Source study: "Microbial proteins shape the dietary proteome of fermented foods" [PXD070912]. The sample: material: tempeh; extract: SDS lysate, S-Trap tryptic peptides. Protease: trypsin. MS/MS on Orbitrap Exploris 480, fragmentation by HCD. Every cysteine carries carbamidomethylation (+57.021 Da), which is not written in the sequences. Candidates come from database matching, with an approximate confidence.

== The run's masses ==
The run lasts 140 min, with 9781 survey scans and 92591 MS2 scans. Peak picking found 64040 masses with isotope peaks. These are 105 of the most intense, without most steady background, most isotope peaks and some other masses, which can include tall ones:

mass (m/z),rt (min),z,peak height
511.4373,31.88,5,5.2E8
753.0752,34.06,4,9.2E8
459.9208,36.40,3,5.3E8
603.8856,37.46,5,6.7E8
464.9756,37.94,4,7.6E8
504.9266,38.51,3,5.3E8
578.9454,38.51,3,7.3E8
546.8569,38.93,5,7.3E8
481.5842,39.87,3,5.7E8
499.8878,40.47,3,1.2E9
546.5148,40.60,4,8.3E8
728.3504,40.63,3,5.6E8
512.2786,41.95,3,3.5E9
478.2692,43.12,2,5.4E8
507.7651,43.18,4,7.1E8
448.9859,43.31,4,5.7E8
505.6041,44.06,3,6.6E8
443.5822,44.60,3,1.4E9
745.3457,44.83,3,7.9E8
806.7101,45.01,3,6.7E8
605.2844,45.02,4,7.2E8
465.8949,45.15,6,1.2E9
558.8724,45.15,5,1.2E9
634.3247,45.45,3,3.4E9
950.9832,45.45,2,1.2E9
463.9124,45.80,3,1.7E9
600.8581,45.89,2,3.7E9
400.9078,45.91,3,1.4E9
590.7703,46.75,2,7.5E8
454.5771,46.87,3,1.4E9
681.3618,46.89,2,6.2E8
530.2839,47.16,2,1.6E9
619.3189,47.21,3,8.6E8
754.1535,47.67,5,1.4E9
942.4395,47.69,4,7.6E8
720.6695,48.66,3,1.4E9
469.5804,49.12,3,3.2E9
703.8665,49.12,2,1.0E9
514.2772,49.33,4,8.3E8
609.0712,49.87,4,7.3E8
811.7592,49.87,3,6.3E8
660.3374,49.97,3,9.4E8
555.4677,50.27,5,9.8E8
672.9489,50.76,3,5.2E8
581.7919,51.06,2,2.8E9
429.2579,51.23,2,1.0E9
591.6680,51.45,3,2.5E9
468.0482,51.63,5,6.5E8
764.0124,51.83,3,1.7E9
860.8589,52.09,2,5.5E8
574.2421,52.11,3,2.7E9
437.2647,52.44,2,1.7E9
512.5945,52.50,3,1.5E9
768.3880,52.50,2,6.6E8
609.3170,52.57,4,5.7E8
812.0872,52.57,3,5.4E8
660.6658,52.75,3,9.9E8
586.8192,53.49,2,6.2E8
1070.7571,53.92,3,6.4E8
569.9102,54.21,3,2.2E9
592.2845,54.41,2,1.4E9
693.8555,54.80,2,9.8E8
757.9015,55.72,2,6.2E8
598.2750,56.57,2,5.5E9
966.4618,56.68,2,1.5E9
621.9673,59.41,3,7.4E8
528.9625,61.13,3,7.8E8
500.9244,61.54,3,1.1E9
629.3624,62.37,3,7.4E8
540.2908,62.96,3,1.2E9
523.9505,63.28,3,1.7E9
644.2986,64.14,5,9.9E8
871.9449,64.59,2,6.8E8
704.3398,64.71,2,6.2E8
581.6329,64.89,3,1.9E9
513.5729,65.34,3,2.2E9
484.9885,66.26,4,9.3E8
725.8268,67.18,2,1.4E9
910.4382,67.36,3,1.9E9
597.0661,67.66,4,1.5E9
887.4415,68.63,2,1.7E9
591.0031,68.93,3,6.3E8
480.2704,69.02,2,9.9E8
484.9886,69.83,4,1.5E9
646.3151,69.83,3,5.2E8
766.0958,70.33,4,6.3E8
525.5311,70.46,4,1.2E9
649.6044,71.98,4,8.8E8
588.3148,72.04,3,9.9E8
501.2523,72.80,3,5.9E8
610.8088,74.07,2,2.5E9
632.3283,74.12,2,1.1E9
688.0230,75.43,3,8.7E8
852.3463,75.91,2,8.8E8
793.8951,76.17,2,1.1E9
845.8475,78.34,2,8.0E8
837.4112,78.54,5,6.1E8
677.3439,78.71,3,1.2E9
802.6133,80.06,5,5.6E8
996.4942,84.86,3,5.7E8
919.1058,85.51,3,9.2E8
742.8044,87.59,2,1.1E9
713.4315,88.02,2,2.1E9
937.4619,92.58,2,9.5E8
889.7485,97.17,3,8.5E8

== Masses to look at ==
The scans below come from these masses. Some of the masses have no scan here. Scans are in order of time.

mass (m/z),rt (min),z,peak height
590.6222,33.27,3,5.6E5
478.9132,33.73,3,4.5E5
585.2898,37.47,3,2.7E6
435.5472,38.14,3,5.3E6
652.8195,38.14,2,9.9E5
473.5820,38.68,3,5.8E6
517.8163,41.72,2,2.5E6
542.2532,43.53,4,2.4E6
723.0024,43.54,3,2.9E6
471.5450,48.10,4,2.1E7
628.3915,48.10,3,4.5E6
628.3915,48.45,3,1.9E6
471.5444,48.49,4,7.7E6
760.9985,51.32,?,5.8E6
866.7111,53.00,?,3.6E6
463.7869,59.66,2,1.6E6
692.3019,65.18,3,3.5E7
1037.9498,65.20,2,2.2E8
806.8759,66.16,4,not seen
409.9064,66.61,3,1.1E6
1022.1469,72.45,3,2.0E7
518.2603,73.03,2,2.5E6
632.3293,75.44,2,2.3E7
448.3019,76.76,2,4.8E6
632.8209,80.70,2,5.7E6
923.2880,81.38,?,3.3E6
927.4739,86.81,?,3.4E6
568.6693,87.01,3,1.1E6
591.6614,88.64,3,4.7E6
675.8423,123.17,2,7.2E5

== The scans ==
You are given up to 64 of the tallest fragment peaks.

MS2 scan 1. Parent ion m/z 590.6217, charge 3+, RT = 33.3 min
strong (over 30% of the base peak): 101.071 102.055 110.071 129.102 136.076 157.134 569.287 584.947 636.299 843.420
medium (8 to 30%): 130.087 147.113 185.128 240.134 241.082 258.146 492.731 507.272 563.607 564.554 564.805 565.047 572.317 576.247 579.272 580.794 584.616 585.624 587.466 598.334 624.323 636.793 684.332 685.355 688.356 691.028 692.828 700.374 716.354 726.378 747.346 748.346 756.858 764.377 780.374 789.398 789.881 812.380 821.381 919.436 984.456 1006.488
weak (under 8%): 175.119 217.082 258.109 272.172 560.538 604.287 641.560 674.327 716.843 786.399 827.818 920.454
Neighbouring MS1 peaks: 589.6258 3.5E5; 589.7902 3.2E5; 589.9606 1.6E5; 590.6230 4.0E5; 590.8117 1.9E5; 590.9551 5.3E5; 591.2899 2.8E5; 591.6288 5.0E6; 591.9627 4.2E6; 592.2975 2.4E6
Proposed peptide: KEQLGTEGYQEM[Oxidation]GRK
Chance of being right: 99%
Also possible: none close
Identified fragments:
101.071	imm Q
102.055	imm E
129.102	y_1-H2O
130.087	y_1-NH3
136.076	imm Y
147.113	y_1
240.134	b_2-H2O
258.109	internal EQ
258.146	b_2
492.731	y_8²⁺
507.272	y_4
569.287	precursor-CH4SO³⁺
572.317	y_5-CH4SO
584.616	precursor-H2O³⁺
584.947	precursor-NH3³⁺
692.828	y_12²⁺
700.374	y_6-CH4SO
747.346	y_6-NH3
748.346	y_13-NH3²⁺
756.858	y_13²⁺
764.377	y_6
786.399	b_7
812.380	b_14²⁺
821.381	y_14²⁺
843.420	b_8
920.454	y_8-CH4SO
984.456	y_8
1006.488	b_9

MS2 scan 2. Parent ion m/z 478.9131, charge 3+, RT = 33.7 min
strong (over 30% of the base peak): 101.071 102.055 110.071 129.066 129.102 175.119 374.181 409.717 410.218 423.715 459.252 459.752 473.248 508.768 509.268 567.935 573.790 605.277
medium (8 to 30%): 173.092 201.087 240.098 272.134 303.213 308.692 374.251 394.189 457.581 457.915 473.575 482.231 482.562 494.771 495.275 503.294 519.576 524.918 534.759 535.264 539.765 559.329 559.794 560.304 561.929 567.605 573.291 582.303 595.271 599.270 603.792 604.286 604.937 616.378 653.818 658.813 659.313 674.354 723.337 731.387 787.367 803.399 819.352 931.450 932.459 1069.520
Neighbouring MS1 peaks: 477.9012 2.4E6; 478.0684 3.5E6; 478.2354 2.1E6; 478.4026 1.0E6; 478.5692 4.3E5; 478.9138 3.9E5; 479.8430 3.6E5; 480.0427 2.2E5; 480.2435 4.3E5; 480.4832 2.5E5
Proposed peptide: KVEAEM[Oxidation]DLEAKR
Chance of being right: 90%
Also possible: none close
Identified fragments:
102.055	imm E
175.119	y_1
303.213	y_2
308.692	y_5²⁺
374.251	y_3
457.581	precursor-CH4SO³⁺
457.915	precursor-CH4SO³⁺+i
503.294	y_4
539.765	y_9²⁺
604.286	y_10²⁺
616.378	y_5
653.818	y_11²⁺
819.352	b_7

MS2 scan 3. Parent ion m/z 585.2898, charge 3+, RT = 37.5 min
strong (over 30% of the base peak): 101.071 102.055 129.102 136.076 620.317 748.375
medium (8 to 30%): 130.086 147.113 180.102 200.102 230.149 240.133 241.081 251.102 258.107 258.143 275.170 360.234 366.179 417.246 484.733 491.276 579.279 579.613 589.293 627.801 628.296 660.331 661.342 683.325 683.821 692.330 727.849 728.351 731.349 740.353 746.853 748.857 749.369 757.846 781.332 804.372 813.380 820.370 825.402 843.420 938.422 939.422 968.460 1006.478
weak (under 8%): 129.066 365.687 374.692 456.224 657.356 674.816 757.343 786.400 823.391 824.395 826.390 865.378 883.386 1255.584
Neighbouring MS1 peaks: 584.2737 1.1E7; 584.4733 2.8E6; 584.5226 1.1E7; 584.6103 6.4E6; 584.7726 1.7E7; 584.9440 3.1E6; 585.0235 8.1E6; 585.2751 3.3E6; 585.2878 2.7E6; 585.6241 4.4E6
Against scan 1, this peptide measures about 16.00 Da lighter. Recurring here: scan 1's b_2, b_7, b_8, b_9 and y_1. Moved by the same mass, divided by the ion's charge: scan 1's b_14²⁺ to 804.372, y_4 to 491.276, y_6 to 748.375, y_8 to 968.460, y_8²⁺ to 484.733.
Proposed peptide: KEQLGTEGYQEMGRK
Chance of being right: 99%
Also possible: none close
Identified fragments:
101.071	imm Q
102.055	imm E
129.102	y_1-H2O
130.086	y_1-NH3
136.076	imm Y
147.113	y_1
230.149	a_2
240.133	b_2-H2O
258.107	internal EQ
258.143	b_2
360.234	y_3
365.687	y_6-H2O²⁺
366.179	y_6-NH3²⁺
374.692	y_6²⁺
456.224	y_7²⁺
484.733	y_8²⁺
491.276	y_4
579.279	precursor-H2O³⁺
579.613	precursor-NH3³⁺
620.317	y_5
628.296	y_11²⁺
657.356	b_6
731.349	y_6-NH3
740.353	y_13-NH3²⁺
748.375	y_6
748.857	y_13²⁺
786.400	b_7
804.372	b_14²⁺
813.380	y_14²⁺
825.402	b_8-H2O
826.390	b_8-NH3
843.420	b_8
968.460	y_8
1006.478	b_9
1255.584	y_11
Looks chimeric with: TKDYASDTAQTSKDYAGDAAQK, charge 4, m/z 584.52; its peaks: y_2 275.170, y_4 417.246, y_6 589.293, y_7 660.331, b_7 781.332, y_8 823.391, y_9 938.422

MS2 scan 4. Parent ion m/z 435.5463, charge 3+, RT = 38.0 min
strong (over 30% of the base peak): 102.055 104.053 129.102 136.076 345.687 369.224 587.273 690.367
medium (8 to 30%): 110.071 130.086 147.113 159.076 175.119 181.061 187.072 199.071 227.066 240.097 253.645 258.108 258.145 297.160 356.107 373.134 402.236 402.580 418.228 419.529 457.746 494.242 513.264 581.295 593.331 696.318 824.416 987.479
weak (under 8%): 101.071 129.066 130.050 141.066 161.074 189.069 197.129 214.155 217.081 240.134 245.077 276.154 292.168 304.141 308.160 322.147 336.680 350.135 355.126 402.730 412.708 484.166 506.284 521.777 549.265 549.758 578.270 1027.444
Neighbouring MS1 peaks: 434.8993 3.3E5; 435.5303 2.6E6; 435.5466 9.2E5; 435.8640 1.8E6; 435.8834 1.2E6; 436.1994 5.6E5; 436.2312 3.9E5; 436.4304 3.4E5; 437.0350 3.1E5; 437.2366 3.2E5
Proposed peptide: EDEQIPSHPPR
Chance of being right: 99%
Also possible: none close
Identified fragments:
101.071	imm Q
102.055	a_1
110.071	imm H
175.119	y_1
217.081	a_2
227.066	b_2-H2O
245.077	b_2
253.645	y_4²⁺
297.160	y_5²⁺
336.680	y_6-H2O²⁺
345.687	y_6²⁺
355.126	internal DEQ-H2O
356.107	b_3-H2O
369.224	y_3
373.134	internal DEQ
457.746	y_8-NH3²⁺
484.166	b_4-H2O
506.284	y_4
521.777	y_9-H2O²⁺
690.367	y_6

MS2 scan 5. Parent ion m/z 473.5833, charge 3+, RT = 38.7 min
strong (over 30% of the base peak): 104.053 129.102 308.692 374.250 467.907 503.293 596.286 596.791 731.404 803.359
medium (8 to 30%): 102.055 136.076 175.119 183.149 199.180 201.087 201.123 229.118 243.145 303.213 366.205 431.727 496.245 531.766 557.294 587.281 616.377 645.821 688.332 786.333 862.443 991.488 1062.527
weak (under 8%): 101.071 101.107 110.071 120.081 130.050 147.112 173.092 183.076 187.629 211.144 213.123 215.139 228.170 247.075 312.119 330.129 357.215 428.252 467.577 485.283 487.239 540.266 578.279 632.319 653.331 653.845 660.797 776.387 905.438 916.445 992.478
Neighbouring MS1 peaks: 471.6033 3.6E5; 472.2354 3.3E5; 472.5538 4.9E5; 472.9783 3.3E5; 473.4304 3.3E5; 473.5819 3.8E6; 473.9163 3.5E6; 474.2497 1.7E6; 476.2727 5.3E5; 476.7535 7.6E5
Compared with scan 2, the neutral mass is about 15.99 Da lighter. The peaks in common include scan 2's y_1, y_2, y_3, y_4, y_5 and y_5²⁺. Moved by the same mass, divided by the ion's charge: scan 2's b_7 to 803.359, y_9²⁺ to 531.766, y_10²⁺ to 596.286, y_11²⁺ to 645.821.
Proposed peptide: KVEAEMDLEAKR
Chance of being right: 99%
Also possible: none close
Identified fragments:
101.107	a_1
102.055	imm E
104.053	imm M
173.092	internal EA-CO
175.119	y_1
183.076	internal EA-H2O
187.629	y_3²⁺
201.087	internal EA
201.123	internal VE-CO
211.144	b_2-NH3
228.170	b_2
229.118	internal VE
243.145	y_4-H2O²⁺
247.075	internal MD
303.213	y_2
308.692	y_5²⁺
312.119	internal EAE-H2O
330.129	internal EAE
357.215	b_3
366.205	y_6²⁺
374.250	y_3
428.252	b_4
431.727	y_7²⁺
467.577	precursor-H2O³⁺
467.907	precursor-NH3³⁺
485.283	y_4-H2O
487.239	y_8-H2O²⁺
496.245	y_8²⁺
503.293	y_4
531.766	y_9²⁺
540.266	b_5-NH3
557.294	b_5
587.281	y_10-H2O²⁺
596.286	y_10²⁺
596.791	y_10²⁺+i
616.377	y_5
645.821	y_11²⁺
688.332	b_6
731.404	y_6
786.333	b_7-NH3
803.359	b_7
862.443	y_7
916.445	b_8
991.488	y_8
1062.527	y_9

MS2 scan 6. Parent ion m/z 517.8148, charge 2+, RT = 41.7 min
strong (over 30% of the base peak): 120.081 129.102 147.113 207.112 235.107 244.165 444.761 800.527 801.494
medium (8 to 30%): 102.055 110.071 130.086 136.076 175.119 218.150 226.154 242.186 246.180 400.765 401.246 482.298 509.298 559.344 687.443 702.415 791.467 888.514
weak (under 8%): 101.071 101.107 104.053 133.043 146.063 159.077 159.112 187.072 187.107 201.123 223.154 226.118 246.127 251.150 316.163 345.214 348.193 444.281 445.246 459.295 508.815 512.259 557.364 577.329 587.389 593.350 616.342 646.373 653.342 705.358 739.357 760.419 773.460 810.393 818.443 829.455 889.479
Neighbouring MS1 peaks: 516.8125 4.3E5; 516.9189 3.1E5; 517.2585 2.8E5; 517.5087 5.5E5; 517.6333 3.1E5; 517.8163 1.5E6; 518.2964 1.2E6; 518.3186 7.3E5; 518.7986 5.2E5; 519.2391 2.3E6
Proposed peptide: AYLKTITPK
Chance of being right: 99%
Also possible: none close
Identified fragments:
101.107	imm K
129.102	y_1-H2O
130.086	y_1-NH3
136.076	imm Y
147.113	y_1
207.112	a_2
226.154	y_2-H2O
235.107	b_2
242.186	internal LK
244.165	y_2
345.214	y_3
348.193	b_3
400.765	y_7²⁺
444.281	internal KTIT
444.761	b_8²⁺
482.298	y_8²⁺
508.815	precursor-H2O²⁺
509.298	precursor-NH3²⁺
559.344	y_5
577.329	b_5
687.443	y_6
773.460	b_7-H2O
791.467	b_7
800.527	y_7
888.514	b_8

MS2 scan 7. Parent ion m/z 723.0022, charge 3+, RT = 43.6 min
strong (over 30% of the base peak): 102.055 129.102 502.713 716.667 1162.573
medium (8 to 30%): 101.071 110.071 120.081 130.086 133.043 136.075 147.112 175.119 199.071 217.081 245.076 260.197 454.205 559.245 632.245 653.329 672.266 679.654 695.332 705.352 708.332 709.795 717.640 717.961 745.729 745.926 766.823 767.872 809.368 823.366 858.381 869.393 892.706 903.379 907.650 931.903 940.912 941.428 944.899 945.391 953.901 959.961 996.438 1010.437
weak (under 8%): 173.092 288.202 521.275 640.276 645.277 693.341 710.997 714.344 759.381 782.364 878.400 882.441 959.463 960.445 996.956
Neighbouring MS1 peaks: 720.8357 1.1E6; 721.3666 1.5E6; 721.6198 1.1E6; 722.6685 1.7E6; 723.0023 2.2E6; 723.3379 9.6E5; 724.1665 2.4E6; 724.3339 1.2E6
Proposed peptide: ERGCETRN[Deamidated]GVEENICTLK isolated at M+1
Chance of being right: 75%
Also possible: none close
Identified fragments:
102.055	a_1
129.102	y_1-H2O
130.086	y_1-NH3
133.043	imm C(cam)
147.112	y_1
260.197	y_2
502.713	b_8²⁺
521.275	y_4
632.245	b_5
645.277	b_11²⁺
679.654	y_17³⁺
709.795	b_12²⁺
716.667	precursor-H2O³⁺
766.823	b_13²⁺
767.872	y_13²⁺
823.366	b_14²⁺
903.379	b_15²⁺
944.899	b_16-H2O²⁺
945.391	b_16-NH3²⁺
953.901	b_16²⁺
1010.437	b_17²⁺
1162.573	y_10

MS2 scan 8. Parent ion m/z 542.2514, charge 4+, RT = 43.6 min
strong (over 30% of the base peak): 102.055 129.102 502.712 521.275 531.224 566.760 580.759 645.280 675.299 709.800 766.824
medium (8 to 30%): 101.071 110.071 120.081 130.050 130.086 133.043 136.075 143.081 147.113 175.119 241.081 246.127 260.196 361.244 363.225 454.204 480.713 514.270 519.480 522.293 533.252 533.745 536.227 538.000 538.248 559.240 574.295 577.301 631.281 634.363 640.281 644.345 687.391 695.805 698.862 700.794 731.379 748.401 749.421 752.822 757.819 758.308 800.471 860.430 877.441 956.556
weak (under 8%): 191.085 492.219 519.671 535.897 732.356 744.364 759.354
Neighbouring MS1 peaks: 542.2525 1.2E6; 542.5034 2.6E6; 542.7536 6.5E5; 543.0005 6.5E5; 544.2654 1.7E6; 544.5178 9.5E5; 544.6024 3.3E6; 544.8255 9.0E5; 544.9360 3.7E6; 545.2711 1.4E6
Proposed peptide: ERGCETRN[Deamidated]GVEENICTLK
Chance of being right: 90%
Also possible: none close
Identified fragments:
102.055	a_1
129.102	y_1-H2O
130.086	y_1-NH3
133.043	imm C(cam)
147.113	y_1
260.196	y_2
361.244	y_3
502.712	b_8²⁺
521.275	y_4
531.224	b_9²⁺
538.000	precursor-NH3⁴⁺
538.248	precursor-NH3⁴⁺+i
580.759	b_10²⁺
634.363	y_5
645.280	b_11²⁺
700.794	b_12-H2O²⁺
709.800	b_12²⁺
731.379	y_6-NH3
748.401	y_6
757.819	b_13-H2O²⁺
758.308	b_13-NH3²⁺
766.824	b_13²⁺
877.441	y_7

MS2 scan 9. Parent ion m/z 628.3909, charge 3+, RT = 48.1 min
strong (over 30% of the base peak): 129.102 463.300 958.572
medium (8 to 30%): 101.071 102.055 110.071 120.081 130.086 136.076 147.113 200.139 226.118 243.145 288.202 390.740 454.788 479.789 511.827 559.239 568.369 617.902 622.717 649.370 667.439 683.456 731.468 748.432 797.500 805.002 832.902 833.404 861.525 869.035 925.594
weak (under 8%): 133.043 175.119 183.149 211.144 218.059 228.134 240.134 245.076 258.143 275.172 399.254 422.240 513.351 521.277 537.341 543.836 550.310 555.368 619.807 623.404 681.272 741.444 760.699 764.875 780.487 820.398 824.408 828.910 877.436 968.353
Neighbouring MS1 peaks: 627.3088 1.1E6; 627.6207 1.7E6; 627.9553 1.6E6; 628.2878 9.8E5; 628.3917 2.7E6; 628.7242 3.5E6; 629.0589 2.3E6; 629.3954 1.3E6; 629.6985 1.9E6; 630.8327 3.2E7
Proposed peptide: RLVVSKNKPLVVQFQK
Chance of being right: 99%
Also possible: none close
Identified fragments:
101.071	imm Q
120.081	imm F
129.102	y_1-H2O
130.086	y_1-NH3
147.113	y_1
183.149	internal PL-CO
200.139	internal VQ-CO
211.144	internal PL
228.134	internal VQ
243.145	internal KN
258.143	y_2-NH3
275.172	y_2
390.740	b_7-NH3²⁺
399.254	b_7²⁺
422.240	y_3
454.788	b_8-NH3²⁺
463.300	b_8²⁺
479.789	y_8²⁺
511.827	b_9²⁺
537.341	internal PLVVQ
543.836	y_9²⁺
568.369	b_10²⁺
617.902	b_11²⁺
622.717	precursor-NH3³⁺
649.370	y_5
667.439	b_12²⁺
683.456	b_6
731.468	b_13²⁺
748.432	y_6
797.500	b_7
805.002	b_14²⁺
861.525	y_7
869.035	b_15²⁺
925.594	b_8
958.572	y_8

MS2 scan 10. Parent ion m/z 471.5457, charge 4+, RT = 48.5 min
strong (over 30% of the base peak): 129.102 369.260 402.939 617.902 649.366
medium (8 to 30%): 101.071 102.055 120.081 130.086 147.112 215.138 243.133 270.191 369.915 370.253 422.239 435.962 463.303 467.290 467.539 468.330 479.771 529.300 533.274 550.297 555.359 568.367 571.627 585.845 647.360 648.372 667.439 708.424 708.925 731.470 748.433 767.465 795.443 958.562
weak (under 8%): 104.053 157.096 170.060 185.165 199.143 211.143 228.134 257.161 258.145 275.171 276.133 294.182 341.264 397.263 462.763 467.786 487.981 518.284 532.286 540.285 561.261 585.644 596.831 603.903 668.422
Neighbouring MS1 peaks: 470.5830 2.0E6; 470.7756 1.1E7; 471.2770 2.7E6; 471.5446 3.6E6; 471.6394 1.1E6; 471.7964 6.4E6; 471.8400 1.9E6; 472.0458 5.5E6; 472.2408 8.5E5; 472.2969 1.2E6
The same neutral mass as scan 9, in a different charge state and at about the same time. Recurring here: that scan's b_12²⁺, b_13²⁺, y_1, y_2, y_3, y_5, y_6 and y_8.
Proposed peptide: RLVVSKNKPLVVQFQK
Chance of being right: 99%
Also possible: none close
Identified fragments:
101.071	imm Q
120.081	imm F
129.102	y_1-H2O
130.086	y_1-NH3
147.112	y_1
199.143	internal VV
211.143	internal PL
228.134	internal VQ
257.161	y_2-H2O
258.145	y_2-NH3
270.191	b_2
275.171	y_2
276.133	internal QF
341.264	a_3
369.260	b_3
422.239	y_3
463.303	b_8²⁺
467.290	precursor-NH3⁴⁺
467.539	precursor-NH3⁴⁺+i
467.786	precursor-NH3⁴⁺+2i
468.330	b_4
487.981	b_13³⁺
532.286	y_4-H2O
533.274	y_4-NH3
550.297	y_4
555.359	b_5
568.367	b_10²⁺
617.902	b_11²⁺
649.366	y_5
667.439	b_12²⁺
708.424	y_12²⁺
708.925	y_12²⁺+i
731.470	b_13²⁺
748.433	y_6
958.562	y_8

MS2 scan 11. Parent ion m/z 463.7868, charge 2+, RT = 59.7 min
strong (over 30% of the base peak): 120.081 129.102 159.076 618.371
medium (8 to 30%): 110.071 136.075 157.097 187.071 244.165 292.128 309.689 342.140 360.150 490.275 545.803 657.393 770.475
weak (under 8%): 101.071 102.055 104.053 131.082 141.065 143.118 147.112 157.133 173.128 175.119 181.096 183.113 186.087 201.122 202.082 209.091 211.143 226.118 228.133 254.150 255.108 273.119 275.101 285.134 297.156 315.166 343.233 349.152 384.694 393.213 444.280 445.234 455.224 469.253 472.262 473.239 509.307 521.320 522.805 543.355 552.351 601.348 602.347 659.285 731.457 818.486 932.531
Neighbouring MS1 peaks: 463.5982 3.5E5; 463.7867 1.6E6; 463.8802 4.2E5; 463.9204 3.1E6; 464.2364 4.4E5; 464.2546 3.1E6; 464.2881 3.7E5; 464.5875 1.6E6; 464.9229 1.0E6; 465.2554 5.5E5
Proposed peptide: GVLNVTVPK
Chance of being right: 99%
Also possible: none close
Identified fragments:
129.102	a_2
147.112	y_1
157.097	b_2
244.165	y_2
297.156	internal NVT-H2O
315.166	internal NVT
343.233	y_3
444.280	y_4
543.355	y_5
657.393	y_6
770.475	y_7

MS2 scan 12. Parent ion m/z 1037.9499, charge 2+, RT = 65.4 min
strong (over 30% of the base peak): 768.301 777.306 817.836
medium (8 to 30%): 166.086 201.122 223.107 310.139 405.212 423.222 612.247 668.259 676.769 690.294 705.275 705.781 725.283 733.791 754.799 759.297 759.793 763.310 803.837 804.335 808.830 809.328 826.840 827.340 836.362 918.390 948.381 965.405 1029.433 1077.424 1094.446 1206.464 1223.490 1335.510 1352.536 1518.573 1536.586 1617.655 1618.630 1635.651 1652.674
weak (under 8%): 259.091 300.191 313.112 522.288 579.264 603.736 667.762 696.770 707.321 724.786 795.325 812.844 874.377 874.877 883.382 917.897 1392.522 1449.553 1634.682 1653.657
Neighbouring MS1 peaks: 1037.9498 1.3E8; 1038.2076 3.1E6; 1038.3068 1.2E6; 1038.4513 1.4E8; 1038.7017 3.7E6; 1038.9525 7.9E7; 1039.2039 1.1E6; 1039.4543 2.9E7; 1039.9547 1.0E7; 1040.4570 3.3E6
Proposed peptide: QGQHQQEEEEEGGSVLSGF
Chance of being right: 99%
Also possible: none close
Identified fragments:
166.086	y_1
201.122	internal LS
223.107	y_2
259.091	internal EE
300.191	internal SVL
310.139	y_3
405.212	y_4-H2O
423.222	y_4
522.288	y_5
579.264	b_5
603.736	b_10-NH3²⁺
612.247	b_10²⁺
667.762	b_11-H2O²⁺
668.259	b_11-NH3²⁺
676.769	b_11²⁺
690.294	b_6-NH3
696.770	b_12-NH3²⁺
705.275	b_12²⁺
705.781	b_12²⁺+i
707.321	b_6
724.786	b_13-H2O²⁺
725.283	b_13-NH3²⁺
733.791	b_13²⁺
768.301	b_14-H2O²⁺
777.306	b_14²⁺
817.836	b_15-H2O²⁺
826.840	b_15²⁺
827.340	b_15²⁺+i
836.362	b_7
874.377	b_16-H2O²⁺
874.877	b_16-NH3²⁺
883.382	b_16²⁺
917.897	b_17-H2O²⁺
918.390	b_17-NH3²⁺
948.381	b_8-NH3
965.405	b_8
1029.433	precursor-NH3²⁺
1077.424	b_9-NH3
1094.446	b_9
1206.464	b_10-NH3
1223.490	b_10
1335.510	b_11-NH3
1352.536	b_11
1392.522	b_12-NH3
1449.553	b_13-NH3
1536.586	b_14-NH3
1635.651	b_15-NH3
1652.674	b_15

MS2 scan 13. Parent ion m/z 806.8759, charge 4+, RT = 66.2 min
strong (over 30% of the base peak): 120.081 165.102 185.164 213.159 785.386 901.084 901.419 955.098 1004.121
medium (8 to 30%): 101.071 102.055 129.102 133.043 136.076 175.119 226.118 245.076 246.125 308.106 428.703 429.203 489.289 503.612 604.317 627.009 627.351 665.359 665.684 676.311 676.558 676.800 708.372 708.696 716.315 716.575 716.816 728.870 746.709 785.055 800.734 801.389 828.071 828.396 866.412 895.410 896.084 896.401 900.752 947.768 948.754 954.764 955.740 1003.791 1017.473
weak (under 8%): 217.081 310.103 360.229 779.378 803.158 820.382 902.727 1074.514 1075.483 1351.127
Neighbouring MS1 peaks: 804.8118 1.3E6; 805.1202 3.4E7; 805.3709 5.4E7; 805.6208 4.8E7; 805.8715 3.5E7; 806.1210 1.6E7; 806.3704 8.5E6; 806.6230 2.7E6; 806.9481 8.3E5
Proposed peptide: LVFCTQQAEDDKCGDIGISIDHDDGTRR isolated at M+3
Chance of being right: 90%
Also possible: none close
Identified fragments:
101.071	imm Q
102.055	imm E
120.081	imm F
133.043	imm C(cam)
175.119	y_1
185.164	a_2
213.159	b_2
360.229	b_3
428.703	y_7²⁺
429.203	y_7²⁺+i
489.289	y_4
604.317	y_5
716.315	y_25⁴⁺
785.386	y_14²⁺
901.419	y_24³⁺
954.764	y_25³⁺
955.098	y_25³⁺+i
1003.791	y_26³⁺
1004.121	y_26³⁺+i

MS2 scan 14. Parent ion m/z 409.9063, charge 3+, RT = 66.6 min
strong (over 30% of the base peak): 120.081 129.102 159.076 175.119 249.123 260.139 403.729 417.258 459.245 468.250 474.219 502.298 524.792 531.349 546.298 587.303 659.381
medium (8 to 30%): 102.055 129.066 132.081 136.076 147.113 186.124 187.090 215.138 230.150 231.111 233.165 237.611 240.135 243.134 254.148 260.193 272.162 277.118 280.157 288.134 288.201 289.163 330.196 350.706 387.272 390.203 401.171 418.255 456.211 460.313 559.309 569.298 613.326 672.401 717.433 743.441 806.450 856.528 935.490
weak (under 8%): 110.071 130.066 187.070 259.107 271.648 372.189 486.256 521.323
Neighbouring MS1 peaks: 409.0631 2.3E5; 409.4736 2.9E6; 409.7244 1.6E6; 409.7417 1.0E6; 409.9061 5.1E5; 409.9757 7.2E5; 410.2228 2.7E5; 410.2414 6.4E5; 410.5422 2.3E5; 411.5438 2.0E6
Proposed peptide: DAGKIAGLN[Deamidated]VLR
Chance of being right: 99%
Also possible: none close
Identified fragments:
159.076	a_2
175.119	y_1
187.070	b_2
288.201	y_2
372.189	b_4
387.272	y_3
468.250	b_5-NH3
502.298	y_4
521.323	y_10²⁺
613.326	b_7
672.401	y_6
743.441	y_7
856.528	y_8

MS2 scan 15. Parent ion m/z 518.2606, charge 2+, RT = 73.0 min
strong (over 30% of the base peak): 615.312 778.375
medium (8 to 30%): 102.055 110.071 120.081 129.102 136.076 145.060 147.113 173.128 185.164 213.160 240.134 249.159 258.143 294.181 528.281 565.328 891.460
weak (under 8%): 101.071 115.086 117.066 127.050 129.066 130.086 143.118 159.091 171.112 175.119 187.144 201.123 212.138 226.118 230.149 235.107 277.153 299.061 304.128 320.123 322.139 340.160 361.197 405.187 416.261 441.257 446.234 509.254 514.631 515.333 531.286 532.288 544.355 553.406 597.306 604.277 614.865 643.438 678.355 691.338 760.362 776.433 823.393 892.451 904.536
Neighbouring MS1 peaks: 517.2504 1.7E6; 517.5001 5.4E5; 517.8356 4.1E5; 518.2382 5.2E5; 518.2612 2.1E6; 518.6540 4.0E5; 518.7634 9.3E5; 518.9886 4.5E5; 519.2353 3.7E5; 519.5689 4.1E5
Proposed peptide: GSIYSSFFK
Chance of being right: 98%
Also possible: none close
Identified fragments:
117.066	a_2
120.081	imm F
127.050	b_2-H2O
129.102	y_1-H2O
130.086	y_1-NH3
136.076	imm Y
145.060	b_2
147.113	y_1
173.128	internal SI-CO
201.123	internal SI
230.149	a_3
235.107	internal SF
240.134	b_3-H2O
258.143	b_3
277.153	y_2-NH3
294.181	y_2
304.128	internal SSF-H2O
322.139	internal SSF
446.234	y_7²⁺
509.254	precursor-H2O²⁺
528.281	y_4
597.306	y_5-H2O
615.312	y_5
760.362	y_6-H2O
778.375	y_6
891.460	y_7

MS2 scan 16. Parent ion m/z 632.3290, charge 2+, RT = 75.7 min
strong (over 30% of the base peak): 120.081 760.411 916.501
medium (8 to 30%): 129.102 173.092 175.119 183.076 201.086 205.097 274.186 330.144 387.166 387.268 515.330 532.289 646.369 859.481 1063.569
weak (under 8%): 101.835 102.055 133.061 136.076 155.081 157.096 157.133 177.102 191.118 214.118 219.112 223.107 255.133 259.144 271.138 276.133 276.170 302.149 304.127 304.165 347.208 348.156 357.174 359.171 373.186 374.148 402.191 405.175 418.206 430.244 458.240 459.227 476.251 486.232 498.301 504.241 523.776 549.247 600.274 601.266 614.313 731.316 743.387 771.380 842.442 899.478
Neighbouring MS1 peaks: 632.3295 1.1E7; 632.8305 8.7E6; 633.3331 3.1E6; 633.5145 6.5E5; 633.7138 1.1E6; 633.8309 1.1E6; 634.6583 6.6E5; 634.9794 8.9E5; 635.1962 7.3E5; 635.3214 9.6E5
Proposed peptide: EAFGVNMQIVR
Chance of being right: 99%
Also possible: none close
Identified fragments:
102.055	a_1
120.081	imm F
129.102	internal GV-CO
157.096	internal GV
173.092	a_2
175.119	y_1
177.102	internal FG-CO
183.076	b_2-H2O
191.118	internal AF-CO
201.086	b_2
205.097	internal FG
214.118	internal VN
219.112	internal AF
271.138	internal GVN
274.186	y_2
276.133	internal AFG
304.165	internal FGV
330.144	b_3-H2O
348.156	b_3
374.148	internal NMQ
387.166	b_4-H2O
387.268	y_3
405.175	b_4
418.206	internal FGVN
430.244	y_7²⁺
476.251	a_5
486.232	b_5-H2O
498.301	y_4-NH3
504.241	b_5
515.330	y_4
523.776	y_9-NH3²⁺
532.289	y_9²⁺
600.274	b_6-H2O
601.266	b_6-NH3
646.369	y_5
731.316	b_7-H2O
743.387	y_6-NH3
760.411	y_6
859.481	y_7
899.478	y_8-NH3
916.501	y_8
1063.569	y_9

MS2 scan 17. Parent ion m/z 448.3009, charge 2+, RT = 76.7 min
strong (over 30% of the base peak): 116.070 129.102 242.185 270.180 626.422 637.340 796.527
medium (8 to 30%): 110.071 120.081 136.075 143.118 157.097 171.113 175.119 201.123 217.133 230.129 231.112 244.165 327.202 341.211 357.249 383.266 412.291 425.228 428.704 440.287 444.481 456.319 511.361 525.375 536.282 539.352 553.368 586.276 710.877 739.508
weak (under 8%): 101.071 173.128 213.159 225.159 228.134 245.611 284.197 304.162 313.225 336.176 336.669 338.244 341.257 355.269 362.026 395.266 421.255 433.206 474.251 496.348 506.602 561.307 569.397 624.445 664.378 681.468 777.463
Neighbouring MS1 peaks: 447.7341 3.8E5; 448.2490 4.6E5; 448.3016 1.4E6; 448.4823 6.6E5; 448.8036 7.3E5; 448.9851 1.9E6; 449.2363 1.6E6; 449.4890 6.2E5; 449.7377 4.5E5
Proposed peptide: VGLGLVLKP
Chance of being right: 99%
Also possible: none close
Identified fragments:
116.070	y_1
129.102	a_2
143.118	internal GL-CO
157.097	b_2
171.113	internal GL
213.159	internal LV
228.134	internal GLG
242.185	a_3
244.165	y_2
270.180	b_3
284.197	internal LGL
327.202	b_4
341.257	internal VLK
357.249	y_3
383.266	internal LGLV
412.291	a_5
440.287	b_5
456.319	y_4
511.361	a_6
539.352	b_6
569.397	y_5
626.422	y_6
739.508	y_7
796.527	y_8

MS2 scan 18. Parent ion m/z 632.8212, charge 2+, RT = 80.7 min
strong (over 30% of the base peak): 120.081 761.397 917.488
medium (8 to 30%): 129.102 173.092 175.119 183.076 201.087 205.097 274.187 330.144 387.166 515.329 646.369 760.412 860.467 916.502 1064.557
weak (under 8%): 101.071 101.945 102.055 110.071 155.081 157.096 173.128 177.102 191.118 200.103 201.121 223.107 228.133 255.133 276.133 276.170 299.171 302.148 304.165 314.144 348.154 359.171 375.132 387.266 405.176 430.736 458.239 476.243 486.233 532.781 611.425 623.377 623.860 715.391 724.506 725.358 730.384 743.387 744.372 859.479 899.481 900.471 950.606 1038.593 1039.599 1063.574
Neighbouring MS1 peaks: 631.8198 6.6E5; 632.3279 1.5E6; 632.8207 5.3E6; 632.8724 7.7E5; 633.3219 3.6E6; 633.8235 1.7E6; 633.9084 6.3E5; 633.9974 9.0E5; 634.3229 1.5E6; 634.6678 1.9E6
Against scan 16, this peptide measures about 0.98 Da heavier. The peaks in common include that scan's b_2, b_3, b_4, y_1, y_2, y_3, y_4 and y_5. Moved by the same mass, divided by the ion's charge: that scan's y_6 to 761.397, y_7 to 860.467, y_7²⁺ to 430.736, y_8 to 917.488, y_9 to 1064.557.
Proposed peptide: EAFGVN[Deamidated]MQIVR
Chance of being right: 99%
Also possible: none close
Identified fragments:
101.071	imm Q
102.055	a_1
120.081	imm F
129.102	internal GV-CO
157.096	internal GV
173.092	a_2
175.119	y_1
177.102	internal FG-CO
183.076	b_2-H2O
201.087	b_2
205.097	internal FG
274.187	y_2
276.133	internal AFG
304.165	internal FGV
330.144	b_3-H2O
348.154	b_3
375.132	internal N[Deamidated]MQ
387.166	b_4-H2O
387.266	y_3
405.176	b_4
430.736	y_7²⁺
486.233	b_5-H2O
515.329	y_4
532.781	y_9²⁺
646.369	y_5
744.372	y_6-NH3
761.397	y_6
860.467	y_7
917.488	y_8
1064.557	y_9

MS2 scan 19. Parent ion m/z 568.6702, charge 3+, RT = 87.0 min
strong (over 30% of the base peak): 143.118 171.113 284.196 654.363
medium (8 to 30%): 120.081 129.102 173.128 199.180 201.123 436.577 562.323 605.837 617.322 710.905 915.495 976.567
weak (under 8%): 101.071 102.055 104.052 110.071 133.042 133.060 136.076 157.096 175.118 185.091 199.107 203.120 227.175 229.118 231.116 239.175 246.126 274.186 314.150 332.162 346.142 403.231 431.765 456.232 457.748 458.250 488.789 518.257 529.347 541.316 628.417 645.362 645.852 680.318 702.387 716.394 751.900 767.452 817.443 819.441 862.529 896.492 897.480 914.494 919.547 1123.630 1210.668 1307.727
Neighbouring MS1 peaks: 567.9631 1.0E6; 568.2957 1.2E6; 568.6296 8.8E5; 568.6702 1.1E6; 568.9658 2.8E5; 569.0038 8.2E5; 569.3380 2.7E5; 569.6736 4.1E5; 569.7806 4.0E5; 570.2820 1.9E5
Proposed peptide: AVLLPSFGGPHVLQLR
Chance of being right: 99%
Also possible: none close
Identified fragments:
101.071	imm Q
110.071	imm H
120.081	imm F
143.118	a_2
157.096	internal PS-CO
171.113	b_2
175.118	y_1
185.091	internal PS
199.180	internal LL-CO
227.175	internal LL
284.196	b_3
314.150	internal PSF-H2O
332.162	internal PSF
431.765	y_7²⁺
488.789	y_9²⁺
529.347	y_4
562.323	y_10²⁺
605.837	y_11²⁺
628.417	y_5
645.362	y_12-H2O²⁺
645.852	y_12-NH3²⁺
654.363	y_12²⁺
702.387	y_13-NH3²⁺
710.905	y_13²⁺
767.452	y_14²⁺
862.529	y_7
919.547	y_8
976.567	y_9
1123.630	y_10
1210.668	y_11
1307.727	y_12

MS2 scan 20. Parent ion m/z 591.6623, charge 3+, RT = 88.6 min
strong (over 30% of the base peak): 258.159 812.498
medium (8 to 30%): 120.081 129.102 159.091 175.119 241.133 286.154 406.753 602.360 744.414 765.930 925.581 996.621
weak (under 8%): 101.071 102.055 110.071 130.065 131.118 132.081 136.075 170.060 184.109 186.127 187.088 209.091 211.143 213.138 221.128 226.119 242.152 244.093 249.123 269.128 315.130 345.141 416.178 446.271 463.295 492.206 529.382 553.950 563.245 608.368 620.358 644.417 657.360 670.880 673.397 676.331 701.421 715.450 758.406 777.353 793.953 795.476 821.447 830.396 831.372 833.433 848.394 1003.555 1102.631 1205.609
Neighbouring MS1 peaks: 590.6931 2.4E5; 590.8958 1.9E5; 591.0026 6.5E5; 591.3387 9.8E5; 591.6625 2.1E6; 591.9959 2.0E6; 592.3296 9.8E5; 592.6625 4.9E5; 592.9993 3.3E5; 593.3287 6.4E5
Proposed peptide: WVFTDQALPADLIKR
Chance of being right: 99%
Also possible: none close
Identified fragments:
101.071	imm Q
120.081	imm F
159.091	imm W
175.119	y_1
211.143	internal LP
221.128	internal FT-CO
244.093	internal DQ
249.123	internal FT
258.159	a_2
286.154	b_2
315.130	internal DQA
345.141	internal TDQ
406.753	y_7²⁺
416.178	internal TDQA
463.295	y_8²⁺
492.206	internal FTDQ
529.382	y_4
620.358	y_11²⁺
670.880	y_12²⁺
715.450	y_6
744.414	y_13²⁺
777.353	b_6
793.953	y_14²⁺
795.476	y_7-NH3
812.498	y_7
831.372	b_7-NH3
848.394	b_7
925.581	y_8
996.621	y_9

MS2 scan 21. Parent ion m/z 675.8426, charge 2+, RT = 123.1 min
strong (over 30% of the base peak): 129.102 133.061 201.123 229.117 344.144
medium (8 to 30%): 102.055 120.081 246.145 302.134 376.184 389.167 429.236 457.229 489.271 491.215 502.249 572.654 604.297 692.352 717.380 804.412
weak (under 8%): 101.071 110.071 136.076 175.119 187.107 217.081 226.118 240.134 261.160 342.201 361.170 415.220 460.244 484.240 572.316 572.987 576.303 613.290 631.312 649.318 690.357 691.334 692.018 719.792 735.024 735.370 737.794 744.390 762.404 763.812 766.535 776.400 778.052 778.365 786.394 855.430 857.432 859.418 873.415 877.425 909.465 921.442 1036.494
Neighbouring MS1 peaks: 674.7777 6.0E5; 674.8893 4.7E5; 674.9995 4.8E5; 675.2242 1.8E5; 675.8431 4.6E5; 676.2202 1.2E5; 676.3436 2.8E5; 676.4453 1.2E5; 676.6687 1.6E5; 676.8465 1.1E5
Proposed peptide: DLDIFLSSVDIN
Chance of being right: 99%
Also possible: none close
Identified fragments:
120.081	imm F
133.061	y_1
187.107	internal SV
201.123	a_2
229.117	b_2
246.145	y_2
261.160	internal IF
302.134	internal SVD
342.201	internal LDI
344.144	b_3
361.170	y_3
376.184	internal DIF
389.167	internal SSVD
415.220	internal SVDI
429.236	a_4
457.229	b_4
460.244	y_4
489.271	internal LDIF
576.303	a_5
604.297	b_5
717.380	b_6
786.394	b_7-H2O
804.412	b_7
877.425	y_8-NH3

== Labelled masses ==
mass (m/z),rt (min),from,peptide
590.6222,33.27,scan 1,KEQLGTEGYQEM[Oxidation]GRK
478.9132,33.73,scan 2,KVEAEM[Oxidation]DLEAKR
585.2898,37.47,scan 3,KEQLGTEGYQEMGRK
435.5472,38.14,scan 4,EDEQIPSHPPR
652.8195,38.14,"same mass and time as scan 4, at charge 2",EDEQIPSHPPR
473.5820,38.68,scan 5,KVEAEMDLEAKR
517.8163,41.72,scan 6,AYLKTITPK
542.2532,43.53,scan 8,ERGCETRN[Deamidated]GVEENICTLK
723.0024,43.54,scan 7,ERGCETRN[Deamidated]GVEENICTLK isolated at M+1 (uncertain)
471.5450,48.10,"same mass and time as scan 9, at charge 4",RLVVSKNKPLVVQFQK
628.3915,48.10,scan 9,RLVVSKNKPLVVQFQK
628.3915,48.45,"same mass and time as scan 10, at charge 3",RLVVSKNKPLVVQFQK
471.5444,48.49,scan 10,RLVVSKNKPLVVQFQK
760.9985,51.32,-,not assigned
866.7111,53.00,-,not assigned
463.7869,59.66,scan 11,GVLNVTVPK
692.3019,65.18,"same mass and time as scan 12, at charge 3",QGQHQQEEEEEGGSVLSGF
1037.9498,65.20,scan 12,QGQHQQEEEEEGGSVLSGF
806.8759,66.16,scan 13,LVFCTQQAEDDKCGDIGISIDHDDGTRR isolated at M+3
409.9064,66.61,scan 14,DAGKIAGLN[Deamidated]VLR
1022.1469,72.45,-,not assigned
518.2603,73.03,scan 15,GSIYSSFFK
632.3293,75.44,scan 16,EAFGVNMQIVR
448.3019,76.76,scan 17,VGLGLVLKP
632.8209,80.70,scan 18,EAFGVN[Deamidated]MQIVR
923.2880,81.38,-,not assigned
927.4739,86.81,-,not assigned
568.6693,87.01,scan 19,AVLLPSFGGPHVLQLR
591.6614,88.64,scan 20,WVFTDQALPADLIKR
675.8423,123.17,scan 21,DLDIFLSSVDIN